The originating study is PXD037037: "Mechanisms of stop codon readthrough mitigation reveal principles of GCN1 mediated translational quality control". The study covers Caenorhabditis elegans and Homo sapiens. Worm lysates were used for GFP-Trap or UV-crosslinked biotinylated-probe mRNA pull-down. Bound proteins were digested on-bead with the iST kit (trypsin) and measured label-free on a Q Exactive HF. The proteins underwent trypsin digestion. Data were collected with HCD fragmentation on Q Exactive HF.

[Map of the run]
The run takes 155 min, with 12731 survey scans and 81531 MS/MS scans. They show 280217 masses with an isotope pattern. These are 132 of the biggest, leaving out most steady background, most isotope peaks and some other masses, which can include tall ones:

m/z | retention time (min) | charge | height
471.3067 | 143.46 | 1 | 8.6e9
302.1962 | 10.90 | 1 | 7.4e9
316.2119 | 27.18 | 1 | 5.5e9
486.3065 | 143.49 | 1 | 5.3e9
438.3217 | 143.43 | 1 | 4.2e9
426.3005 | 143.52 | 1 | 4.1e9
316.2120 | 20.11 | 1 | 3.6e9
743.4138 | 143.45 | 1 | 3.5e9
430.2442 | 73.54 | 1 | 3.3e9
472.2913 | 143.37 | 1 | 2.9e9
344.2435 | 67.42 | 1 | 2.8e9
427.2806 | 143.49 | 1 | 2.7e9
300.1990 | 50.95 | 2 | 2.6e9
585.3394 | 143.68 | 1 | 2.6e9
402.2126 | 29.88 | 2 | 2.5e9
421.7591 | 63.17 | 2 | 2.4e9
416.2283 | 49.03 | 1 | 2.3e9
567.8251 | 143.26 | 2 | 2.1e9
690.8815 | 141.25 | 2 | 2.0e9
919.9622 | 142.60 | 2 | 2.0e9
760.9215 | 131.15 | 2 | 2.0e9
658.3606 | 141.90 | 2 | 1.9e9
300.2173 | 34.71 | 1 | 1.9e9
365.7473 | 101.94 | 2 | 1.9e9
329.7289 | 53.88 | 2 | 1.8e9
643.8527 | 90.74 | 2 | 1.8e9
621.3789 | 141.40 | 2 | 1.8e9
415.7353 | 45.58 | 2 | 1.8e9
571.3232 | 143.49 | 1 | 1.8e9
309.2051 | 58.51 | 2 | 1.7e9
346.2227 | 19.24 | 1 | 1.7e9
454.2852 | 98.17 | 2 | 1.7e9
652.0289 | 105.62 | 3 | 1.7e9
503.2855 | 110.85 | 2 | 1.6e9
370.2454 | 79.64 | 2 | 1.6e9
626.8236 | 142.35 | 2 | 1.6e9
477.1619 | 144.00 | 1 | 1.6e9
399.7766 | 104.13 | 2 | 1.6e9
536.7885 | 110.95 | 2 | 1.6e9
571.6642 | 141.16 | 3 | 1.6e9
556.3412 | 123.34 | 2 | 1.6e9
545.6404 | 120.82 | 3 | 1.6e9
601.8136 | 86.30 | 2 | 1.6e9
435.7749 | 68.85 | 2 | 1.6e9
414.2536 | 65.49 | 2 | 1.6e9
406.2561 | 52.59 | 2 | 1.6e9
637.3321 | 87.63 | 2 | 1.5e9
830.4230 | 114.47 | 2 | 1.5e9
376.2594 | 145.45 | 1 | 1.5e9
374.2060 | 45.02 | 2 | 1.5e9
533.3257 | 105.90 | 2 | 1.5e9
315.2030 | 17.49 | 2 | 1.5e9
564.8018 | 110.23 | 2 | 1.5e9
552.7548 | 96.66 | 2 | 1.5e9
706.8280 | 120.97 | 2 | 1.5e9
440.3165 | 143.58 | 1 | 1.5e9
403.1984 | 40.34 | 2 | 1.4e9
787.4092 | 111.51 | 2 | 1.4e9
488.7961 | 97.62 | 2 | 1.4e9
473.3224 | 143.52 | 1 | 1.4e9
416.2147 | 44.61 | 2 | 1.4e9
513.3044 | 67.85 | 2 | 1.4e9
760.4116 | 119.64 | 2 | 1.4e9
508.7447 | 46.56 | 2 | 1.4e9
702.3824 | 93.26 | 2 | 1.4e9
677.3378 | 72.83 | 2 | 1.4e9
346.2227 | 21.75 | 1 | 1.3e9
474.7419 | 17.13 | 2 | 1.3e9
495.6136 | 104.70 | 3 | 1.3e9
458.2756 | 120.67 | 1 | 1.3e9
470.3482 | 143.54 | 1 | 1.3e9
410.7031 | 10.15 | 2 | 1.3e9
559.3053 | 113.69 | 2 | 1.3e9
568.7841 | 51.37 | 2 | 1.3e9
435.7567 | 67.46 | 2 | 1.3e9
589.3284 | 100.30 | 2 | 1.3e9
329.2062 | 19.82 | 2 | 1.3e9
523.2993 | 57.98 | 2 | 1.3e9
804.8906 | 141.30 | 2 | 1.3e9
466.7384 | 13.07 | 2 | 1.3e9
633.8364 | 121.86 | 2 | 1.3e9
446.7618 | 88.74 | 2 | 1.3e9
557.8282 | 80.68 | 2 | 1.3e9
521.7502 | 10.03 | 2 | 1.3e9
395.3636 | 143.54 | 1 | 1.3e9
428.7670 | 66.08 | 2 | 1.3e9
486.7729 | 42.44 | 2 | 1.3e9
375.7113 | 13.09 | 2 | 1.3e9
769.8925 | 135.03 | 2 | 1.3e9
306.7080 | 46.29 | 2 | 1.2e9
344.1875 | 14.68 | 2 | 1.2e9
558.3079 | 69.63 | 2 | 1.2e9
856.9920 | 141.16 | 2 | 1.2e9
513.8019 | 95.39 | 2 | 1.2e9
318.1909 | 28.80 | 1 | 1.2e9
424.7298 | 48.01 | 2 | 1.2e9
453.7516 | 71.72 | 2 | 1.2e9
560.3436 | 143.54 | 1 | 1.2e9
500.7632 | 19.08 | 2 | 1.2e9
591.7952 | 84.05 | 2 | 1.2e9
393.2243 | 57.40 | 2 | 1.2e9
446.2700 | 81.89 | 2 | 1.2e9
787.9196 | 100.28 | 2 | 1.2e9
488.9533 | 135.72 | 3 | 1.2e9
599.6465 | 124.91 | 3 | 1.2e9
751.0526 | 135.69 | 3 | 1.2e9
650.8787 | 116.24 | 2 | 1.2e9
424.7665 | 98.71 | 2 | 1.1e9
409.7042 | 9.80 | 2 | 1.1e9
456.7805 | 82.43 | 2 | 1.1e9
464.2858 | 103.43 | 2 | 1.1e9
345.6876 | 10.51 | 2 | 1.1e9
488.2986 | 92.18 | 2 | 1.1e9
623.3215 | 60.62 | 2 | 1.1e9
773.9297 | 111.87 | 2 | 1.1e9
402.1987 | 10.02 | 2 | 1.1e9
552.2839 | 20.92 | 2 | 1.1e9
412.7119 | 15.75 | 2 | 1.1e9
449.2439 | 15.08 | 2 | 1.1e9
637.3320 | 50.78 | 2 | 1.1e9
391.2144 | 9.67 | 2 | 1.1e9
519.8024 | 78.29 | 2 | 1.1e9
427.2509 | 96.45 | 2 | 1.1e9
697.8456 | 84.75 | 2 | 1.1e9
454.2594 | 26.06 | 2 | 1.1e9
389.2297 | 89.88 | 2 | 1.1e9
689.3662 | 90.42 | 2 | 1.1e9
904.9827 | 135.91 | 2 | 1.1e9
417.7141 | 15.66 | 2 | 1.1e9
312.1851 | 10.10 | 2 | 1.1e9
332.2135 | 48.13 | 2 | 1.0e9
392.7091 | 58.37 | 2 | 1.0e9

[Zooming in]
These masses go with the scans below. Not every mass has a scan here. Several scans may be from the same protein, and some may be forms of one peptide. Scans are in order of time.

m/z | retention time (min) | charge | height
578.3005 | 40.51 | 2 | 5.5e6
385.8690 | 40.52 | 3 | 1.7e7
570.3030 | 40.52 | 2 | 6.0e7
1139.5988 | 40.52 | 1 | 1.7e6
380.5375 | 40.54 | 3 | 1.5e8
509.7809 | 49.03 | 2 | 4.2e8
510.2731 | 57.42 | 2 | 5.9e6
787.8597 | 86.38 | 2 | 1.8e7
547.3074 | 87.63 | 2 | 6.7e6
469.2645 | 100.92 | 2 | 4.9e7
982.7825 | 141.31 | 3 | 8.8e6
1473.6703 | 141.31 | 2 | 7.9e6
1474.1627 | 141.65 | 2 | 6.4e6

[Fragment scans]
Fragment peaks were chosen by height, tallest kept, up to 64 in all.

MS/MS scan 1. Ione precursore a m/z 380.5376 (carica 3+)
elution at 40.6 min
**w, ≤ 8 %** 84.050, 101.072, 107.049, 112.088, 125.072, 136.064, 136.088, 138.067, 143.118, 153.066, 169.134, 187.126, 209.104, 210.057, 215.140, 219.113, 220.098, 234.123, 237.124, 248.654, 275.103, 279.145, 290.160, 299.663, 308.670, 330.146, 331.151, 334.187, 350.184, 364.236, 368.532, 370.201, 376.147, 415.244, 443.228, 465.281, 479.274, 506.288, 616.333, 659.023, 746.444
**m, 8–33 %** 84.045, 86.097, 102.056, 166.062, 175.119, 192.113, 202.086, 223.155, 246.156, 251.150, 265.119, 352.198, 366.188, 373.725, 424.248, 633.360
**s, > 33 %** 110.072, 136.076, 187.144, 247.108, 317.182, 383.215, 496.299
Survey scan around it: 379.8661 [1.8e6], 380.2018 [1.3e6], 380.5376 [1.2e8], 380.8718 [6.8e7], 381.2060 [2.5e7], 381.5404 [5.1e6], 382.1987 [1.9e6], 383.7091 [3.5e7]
Top hit: EYTIHIHAR
Posterior probability: 0.99
Annotated peaks:
imm(E-H2O)	84.045
imm(L/I)	86.097
a1+	102.056
imm(H)	110.072
imm(R-NH3)	112.088
imm(Y)	136.076
y1+	175.119
int. TI-CO	187.144
y3++	192.113
int. HA	209.104
int. TI	215.140
int. IH-CO	223.155
y2+	246.156
y4++	248.654
int. IH	251.150
a2+	265.119
b2-H2O+	275.103
y5-NH3++	308.670
y5++	317.182
int. TIH-H2O	334.187
int. TIH	352.198
int. IHI	364.236
y3-NH3+	366.188
y6++	373.725
b3-H2O+	376.147
y3+	383.215
y7-H2O++	415.244
y7++	424.248
int. TIHI	465.281
y4-NH3+	479.274
y4+	496.299
y5-NH3+	616.333
y5+	633.360
y6+	746.444

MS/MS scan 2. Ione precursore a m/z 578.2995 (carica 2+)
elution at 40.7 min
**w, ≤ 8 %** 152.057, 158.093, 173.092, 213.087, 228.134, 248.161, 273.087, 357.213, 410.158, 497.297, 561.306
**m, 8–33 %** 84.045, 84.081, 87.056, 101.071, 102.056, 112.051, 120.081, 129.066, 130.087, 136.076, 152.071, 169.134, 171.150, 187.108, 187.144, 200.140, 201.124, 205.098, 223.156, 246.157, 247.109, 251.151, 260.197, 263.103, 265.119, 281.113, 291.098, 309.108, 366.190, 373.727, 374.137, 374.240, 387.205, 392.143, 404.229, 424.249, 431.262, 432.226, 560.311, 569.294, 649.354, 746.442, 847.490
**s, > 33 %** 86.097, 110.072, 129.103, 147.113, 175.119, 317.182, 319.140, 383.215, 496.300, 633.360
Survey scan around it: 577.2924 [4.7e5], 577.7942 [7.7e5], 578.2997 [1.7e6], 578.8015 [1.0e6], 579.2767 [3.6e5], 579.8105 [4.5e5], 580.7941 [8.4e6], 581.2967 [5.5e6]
Top hit: unassigned

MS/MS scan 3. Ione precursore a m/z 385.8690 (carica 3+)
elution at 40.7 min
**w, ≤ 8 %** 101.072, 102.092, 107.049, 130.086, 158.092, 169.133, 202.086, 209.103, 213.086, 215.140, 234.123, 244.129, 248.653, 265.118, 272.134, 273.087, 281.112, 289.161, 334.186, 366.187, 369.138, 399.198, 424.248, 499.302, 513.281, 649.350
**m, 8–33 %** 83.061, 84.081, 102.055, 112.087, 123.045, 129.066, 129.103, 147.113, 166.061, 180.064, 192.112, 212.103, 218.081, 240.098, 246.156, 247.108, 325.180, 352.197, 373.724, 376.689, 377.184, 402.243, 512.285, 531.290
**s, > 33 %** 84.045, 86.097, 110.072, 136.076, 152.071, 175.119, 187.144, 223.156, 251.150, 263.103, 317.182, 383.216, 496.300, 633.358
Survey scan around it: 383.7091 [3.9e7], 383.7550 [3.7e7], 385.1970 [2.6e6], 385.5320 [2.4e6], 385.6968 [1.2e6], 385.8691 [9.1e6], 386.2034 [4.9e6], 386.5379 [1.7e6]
Top hit: none found

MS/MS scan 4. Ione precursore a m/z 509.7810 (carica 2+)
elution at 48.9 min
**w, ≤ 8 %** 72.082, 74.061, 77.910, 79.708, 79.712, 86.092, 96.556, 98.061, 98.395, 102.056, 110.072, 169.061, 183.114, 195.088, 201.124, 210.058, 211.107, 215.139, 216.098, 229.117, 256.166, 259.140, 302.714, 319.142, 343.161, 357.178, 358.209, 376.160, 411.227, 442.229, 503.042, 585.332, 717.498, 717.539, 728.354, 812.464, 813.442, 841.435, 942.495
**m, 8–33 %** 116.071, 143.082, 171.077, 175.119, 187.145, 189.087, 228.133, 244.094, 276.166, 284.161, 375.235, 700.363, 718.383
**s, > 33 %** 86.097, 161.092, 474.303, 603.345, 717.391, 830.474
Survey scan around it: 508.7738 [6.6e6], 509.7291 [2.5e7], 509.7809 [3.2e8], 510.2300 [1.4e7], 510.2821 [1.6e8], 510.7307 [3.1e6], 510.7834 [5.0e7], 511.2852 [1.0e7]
Top hit: STINEVVTR
Posterior probability: 0.99
Annotated peaks:
imm(V)	72.082
imm(T)	74.061
imm(L/I)	86.097
imm(E)	102.056
a2+	161.092
b2-H2O+	171.077
y1+	175.119
int. VT-H2O	183.114
int. TI-CO	187.145
b2+	189.087
int. VT	201.124
int. EV-H2O	211.107
int. TI	215.139
int. NE-CO	216.098
int. IN	228.133
int. EV	229.117
int. NE	244.094
y2-NH3+	259.140
y2+	276.166
b3-H2O+	284.161
int. NEV	343.161
int. INE	357.178
y3-NH3+	358.209
y3+	375.235
int. NEVV	442.229
y4+	474.303
y5-H2O+	585.332
y5+	603.345
y6-NH3+	700.363
y6+	717.391
y7-H2O+	812.464
y7-NH3+	813.442
y7+	830.474

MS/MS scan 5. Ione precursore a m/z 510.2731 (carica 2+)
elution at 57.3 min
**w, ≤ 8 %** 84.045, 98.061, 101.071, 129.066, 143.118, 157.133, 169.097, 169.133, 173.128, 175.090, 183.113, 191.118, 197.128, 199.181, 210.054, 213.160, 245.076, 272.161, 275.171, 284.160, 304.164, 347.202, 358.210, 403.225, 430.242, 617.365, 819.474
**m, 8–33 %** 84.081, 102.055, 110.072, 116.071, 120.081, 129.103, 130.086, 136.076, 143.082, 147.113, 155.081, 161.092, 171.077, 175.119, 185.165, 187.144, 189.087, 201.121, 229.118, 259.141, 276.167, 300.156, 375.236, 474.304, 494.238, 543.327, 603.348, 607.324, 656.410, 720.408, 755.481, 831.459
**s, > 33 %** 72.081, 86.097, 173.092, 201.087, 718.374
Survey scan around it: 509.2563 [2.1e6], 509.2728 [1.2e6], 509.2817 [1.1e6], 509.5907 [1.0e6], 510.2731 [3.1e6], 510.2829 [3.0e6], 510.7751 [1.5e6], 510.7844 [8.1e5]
Against scan 4, this peptide measures about 0.98 Da heavier. The peaks in common include scan 4's b2+, y1+, y2+, y3+, y4+ and y5+. Shifted by that mass: scan 4's y6+ to 718.374, y7+ to 831.459.
Top hit: STIN[Deamidated]EVVTR
Posterior probability: 0.99
Annotated peaks:
imm(V)	72.081
imm(E-H2O)	84.045
imm(L/I)	86.097
imm(E)	102.055
a2+	161.092
b2-H2O+	171.077
y1+	175.119
b2+	189.087
int. IN[Deamidated]	229.118
int. N[Deamidated]E	245.076
y2-NH3+	259.141
y2+	276.167
b3-H2O+	284.160
y3-NH3+	358.210
y3+	375.236
y4+	474.304
y5+	603.348
y6+	718.374
y7+	831.459

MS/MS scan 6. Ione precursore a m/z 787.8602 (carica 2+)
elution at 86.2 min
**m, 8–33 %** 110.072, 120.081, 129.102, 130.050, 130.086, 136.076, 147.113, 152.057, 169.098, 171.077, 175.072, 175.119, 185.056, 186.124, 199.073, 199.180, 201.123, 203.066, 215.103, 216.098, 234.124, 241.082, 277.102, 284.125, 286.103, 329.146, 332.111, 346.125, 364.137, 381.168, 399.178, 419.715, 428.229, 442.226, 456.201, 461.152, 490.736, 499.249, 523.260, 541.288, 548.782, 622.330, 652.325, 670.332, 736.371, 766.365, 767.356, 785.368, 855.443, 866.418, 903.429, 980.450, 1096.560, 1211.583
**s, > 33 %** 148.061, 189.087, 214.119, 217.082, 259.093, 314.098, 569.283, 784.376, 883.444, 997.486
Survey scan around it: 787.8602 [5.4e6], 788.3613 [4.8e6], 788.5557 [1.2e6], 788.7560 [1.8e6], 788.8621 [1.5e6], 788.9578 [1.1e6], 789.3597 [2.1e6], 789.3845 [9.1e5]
Top hit: NFHGLTNVNVDSEE
Posterior probability: 0.99
Annotated peaks:
imm(H)	110.072
imm(F)	120.081
y1-H2O+	130.050
y1+	148.061
int. DS-CO	175.072
int. DS-H2O	185.056
int. NV-CO	186.124
int. SE-CO	189.087
int. SE-H2O	199.073
int. DS	203.066
int. NV	214.119
int. VD	215.103
int. TN	216.098
int. SE	217.082
a2+	234.124
y2-H2O+	259.093
y2+	277.102
int. DSE-H2O	314.098
int. NVD	329.146
int. DSE	332.111
y3-H2O+	346.125
y3+	364.137
b3-H2O+	381.168
b3+	399.178
b8++	442.226
b4+	456.201
y4-H2O+	461.152
b9-NH3++	490.736
b9++	499.249
a5+	541.288
b10++	548.782
b5+	569.283
b6-H2O+	652.325
b6+	670.332
b7-H2O+	766.365
b7-NH3+	767.356
b7+	784.376
a8+	855.443
b8-NH3+	866.418
b8+	883.444
b9+	997.486
b10+	1096.560
b11+	1211.583

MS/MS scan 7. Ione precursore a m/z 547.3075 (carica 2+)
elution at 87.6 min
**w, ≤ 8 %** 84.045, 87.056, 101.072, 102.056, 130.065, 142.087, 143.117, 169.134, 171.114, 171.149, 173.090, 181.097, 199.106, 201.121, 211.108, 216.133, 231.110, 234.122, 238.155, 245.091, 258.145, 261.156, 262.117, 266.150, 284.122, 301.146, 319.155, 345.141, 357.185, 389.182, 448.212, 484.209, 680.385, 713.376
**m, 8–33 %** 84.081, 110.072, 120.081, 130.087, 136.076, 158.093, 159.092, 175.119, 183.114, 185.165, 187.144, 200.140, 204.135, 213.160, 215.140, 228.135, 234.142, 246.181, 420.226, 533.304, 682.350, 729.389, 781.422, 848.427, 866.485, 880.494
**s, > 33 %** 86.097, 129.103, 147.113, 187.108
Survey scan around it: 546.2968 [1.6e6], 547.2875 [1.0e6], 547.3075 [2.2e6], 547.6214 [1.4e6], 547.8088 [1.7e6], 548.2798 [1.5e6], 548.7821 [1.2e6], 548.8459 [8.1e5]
Top hit: LNK[Carboxymethyl]FIWSK
Posterior probability: 0.75
Annotated peaks:
imm(K-NH3)	84.081
imm(L/I)	86.097
imm(N)	87.056
imm(F)	120.081
y1-H2O+	129.103
y1-NH3+	130.087
y1+	147.113
imm(W)	159.092
a2+	200.140
b2-NH3+	211.108
y2-H2O+	216.133
b2+	228.135
y2+	234.142
y3+	420.226
y4+	533.304
y5+	680.385
y6+	866.485

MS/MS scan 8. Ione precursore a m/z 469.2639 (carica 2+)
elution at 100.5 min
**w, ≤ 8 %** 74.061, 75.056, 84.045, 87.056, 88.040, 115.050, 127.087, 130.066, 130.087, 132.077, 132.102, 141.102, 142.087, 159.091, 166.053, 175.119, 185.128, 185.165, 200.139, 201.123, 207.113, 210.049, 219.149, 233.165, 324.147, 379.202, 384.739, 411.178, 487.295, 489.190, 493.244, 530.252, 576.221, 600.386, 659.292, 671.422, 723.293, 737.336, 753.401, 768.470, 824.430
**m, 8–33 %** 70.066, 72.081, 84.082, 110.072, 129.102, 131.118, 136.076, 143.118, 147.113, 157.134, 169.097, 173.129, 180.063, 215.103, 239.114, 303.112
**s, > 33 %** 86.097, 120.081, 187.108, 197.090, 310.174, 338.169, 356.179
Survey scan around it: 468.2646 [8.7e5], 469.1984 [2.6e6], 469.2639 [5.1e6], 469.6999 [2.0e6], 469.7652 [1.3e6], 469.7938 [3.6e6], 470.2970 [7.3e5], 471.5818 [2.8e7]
Top hit: LAFLNTMK
Posterior probability: 0.65
Annotated peaks:
imm(T)	74.061
imm(K-NH3)	84.082
imm(L/I)	86.097
imm(N)	87.056
imm(F)	120.081
y1-H2O+	129.102
y1-NH3+	130.087
y1+	147.113
a2+	157.134
b2+	185.128
y3+	379.202
y4+	493.244
y6+	753.401
y7+	824.430

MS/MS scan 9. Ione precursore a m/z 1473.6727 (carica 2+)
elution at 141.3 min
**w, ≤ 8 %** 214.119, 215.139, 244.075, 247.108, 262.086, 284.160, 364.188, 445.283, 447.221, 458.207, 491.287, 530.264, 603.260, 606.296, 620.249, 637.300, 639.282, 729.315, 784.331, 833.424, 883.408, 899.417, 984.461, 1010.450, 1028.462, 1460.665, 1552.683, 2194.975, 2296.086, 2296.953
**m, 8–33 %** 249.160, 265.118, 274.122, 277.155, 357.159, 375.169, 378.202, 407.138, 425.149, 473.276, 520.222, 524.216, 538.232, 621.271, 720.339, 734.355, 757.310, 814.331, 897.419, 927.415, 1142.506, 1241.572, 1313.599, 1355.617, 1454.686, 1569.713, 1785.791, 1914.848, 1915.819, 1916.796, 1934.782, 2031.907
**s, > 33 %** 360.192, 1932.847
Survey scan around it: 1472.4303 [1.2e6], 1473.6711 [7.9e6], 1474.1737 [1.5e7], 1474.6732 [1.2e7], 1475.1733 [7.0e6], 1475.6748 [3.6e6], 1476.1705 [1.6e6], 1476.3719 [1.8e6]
Top hit: LYTLC[Carbamidomethyl]TYVPC[Carbamidomethyl]TNFHGLTNVNVDSEE
Posterior probability: 0.90
Annotated peaks:
int. NV	214.119
int. TL	215.139
int. C[Carbamidomethyl]T-H2O	244.075
int. YT-H2O	247.108
a2+	249.160
int. C[Carbamidomethyl]T	262.086
int. YT	265.118
int. LC[Carbamidomethyl]	274.122
b2+	277.155
int. VPC[Carbamidomethyl]	357.159
b3-H2O+	360.192
int. TYV	364.188
int. TLC[Carbamidomethyl]	375.169
b3+	378.202
int. C[Carbamidomethyl]TY-H2O	407.138
int. C[Carbamidomethyl]TY	425.149
int. VPC[Carbamidomethyl]T	458.207
b4-H2O+	473.276
b4+	491.287
int. YVPC[Carbamidomethyl]	520.222
int. C[Carbamidomethyl]TYV	524.216
int. YTLC[Carbamidomethyl]	538.232
int. PC[Carbamidomethyl]TNF	620.249
b6-H2O+	734.355
int. PC[Carbamidomethyl]TNFH	757.310
b7-H2O+	897.419
y12+	1313.599
y13+	1460.665
y17-NH3+	1915.819
y17+	1932.847
y18+	2031.907
y19+	2194.975

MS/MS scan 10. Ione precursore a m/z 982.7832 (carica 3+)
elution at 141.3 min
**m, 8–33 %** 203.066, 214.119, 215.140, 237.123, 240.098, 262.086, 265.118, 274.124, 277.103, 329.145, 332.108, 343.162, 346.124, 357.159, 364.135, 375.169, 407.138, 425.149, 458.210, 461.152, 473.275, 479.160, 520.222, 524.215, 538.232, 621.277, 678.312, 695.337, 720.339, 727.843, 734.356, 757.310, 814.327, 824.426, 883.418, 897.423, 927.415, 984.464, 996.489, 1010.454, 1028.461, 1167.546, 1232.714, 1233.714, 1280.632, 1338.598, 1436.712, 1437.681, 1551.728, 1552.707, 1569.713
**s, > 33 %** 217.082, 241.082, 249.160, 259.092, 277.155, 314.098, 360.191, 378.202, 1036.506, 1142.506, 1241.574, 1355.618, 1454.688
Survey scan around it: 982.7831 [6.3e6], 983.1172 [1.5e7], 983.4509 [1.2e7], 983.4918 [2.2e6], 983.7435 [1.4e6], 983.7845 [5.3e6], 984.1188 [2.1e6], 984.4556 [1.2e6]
Top hit: LYTLC[Carbamidomethyl]TYVPC[Carbamidomethyl]TNFHGLTNVNVDSEE
Posterior probability: 0.60
Annotated peaks:
a2+	249.160
y2-H2O+	259.092
y2+	277.103
b2+	277.155
int. DSE-H2O	314.098
int. NVD	329.145
int. DSE	332.108
y3-H2O+	346.124
int. VPC[Carbamidomethyl]	357.159
b3-H2O+	360.191
y3+	364.135
int. TLC[Carbamidomethyl]	375.169
b3+	378.202
int. C[Carbamidomethyl]TY-H2O	407.138
int. C[Carbamidomethyl]TY	425.149
int. VPC[Carbamidomethyl]T	458.210
y4-H2O+	461.152
b4-H2O+	473.275
y4+	479.160
int. YVPC[Carbamidomethyl]	520.222
int. C[Carbamidomethyl]TYV	524.215
int. YTLC[Carbamidomethyl]	538.232
b6-H2O+	734.356
int. PC[Carbamidomethyl]TNFH	757.310
b7-H2O+	897.423
b8-H2O+	996.489

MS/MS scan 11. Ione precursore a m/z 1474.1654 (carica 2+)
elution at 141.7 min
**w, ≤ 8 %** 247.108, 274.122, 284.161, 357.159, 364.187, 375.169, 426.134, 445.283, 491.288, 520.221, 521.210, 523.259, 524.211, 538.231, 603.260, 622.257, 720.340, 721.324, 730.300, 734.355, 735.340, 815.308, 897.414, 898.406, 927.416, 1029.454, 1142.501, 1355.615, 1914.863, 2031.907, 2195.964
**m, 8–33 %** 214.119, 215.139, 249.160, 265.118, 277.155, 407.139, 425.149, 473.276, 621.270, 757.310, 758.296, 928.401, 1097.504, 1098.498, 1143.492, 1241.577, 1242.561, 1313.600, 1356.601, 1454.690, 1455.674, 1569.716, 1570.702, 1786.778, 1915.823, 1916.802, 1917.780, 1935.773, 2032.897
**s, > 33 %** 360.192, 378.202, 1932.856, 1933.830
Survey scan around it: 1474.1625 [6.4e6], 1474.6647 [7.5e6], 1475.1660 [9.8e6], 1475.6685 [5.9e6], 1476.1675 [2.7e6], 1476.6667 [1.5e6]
Against scan 9, this peptide measures about 0.99 Da heavier. Shared peaks include scan 9's b2+, b3+, b4+ and y12+. Moved by the same mass: scan 9's y17+ to 1933.830, y18+ to 2032.897, y19+ to 2195.964.
Top hit: LYTLC[Carbamidomethyl]TYVPC[Carbamidomethyl]TN[Deamidated]FHGLTNVNVDSEE
Posterior probability: 0.80
Annotated peaks:
int. NV	214.119
int. TL	215.139
int. YT-H2O	247.108
a2+	249.160
int. YT	265.118
int. LC[Carbamidomethyl]	274.122
b2+	277.155
int. VPC[Carbamidomethyl]	357.159
b3-H2O+	360.192
int. TYV	364.187
int. TLC[Carbamidomethyl]	375.169
b3+	378.202
int. C[Carbamidomethyl]TY-H2O	407.139
int. C[Carbamidomethyl]TY	425.149
b4-H2O+	473.276
b4+	491.288
int. YVPC[Carbamidomethyl]	520.221
int. YTLC[Carbamidomethyl]	538.231
b6-H2O+	734.355
int. PC[Carbamidomethyl]TN[Deamidated]FH	758.296
b7-H2O+	897.414
y12+	1313.600
y17-H2O+	1915.823
y17-NH3+	1916.802
y17+	1933.830
y18+	2032.897
y19+	2195.964

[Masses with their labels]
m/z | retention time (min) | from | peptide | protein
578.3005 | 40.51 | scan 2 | no label | -
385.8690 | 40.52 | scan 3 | no label | -
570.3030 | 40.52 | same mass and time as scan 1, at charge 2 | EYTIHIHAR | rpl-31
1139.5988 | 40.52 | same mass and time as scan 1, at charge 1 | EYTIHIHAR | rpl-31
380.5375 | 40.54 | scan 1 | EYTIHIHAR | rpl-31
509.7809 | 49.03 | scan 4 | STINEVVTR | rpl-31
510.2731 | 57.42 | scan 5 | STIN[Deamidated]EVVTR | rpl-31
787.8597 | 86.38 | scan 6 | NFHGLTNVNVDSEE | rpl-31
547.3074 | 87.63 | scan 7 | LNK[Carboxymethyl]FIWSK (uncertain) | rpl-31, if the peptide is right
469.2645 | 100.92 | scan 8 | LAFLNTMK (uncertain) | Domain of unknown function WSN domain-containing protein (O76623), if the peptide is right
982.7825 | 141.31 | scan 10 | LYTLC[Carbamidomethyl]TYVPC[Carbamidomethyl]TNFHGLTNVNVDSEE (uncertain) | rpl-31, if the peptide is right
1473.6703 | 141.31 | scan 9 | LYTLC[Carbamidomethyl]TYVPC[Carbamidomethyl]TNFHGLTNVNVDSEE | rpl-31
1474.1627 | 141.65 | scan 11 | LYTLC[Carbamidomethyl]TYVPC[Carbamidomethyl]TN[Deamidated]FHGLTNVNVDSEE (uncertain) | rpl-31, if the peptide is right

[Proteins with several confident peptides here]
- Scans 1, 4, 5, 6 and 9: 4 peptides of Large ribosomal subunit protein eL31 (rpl-31, Q9U332). These scans cover residues 11-28 and 98-122 of its 122 residues. Scans 7, 10 and 11 may belong here too.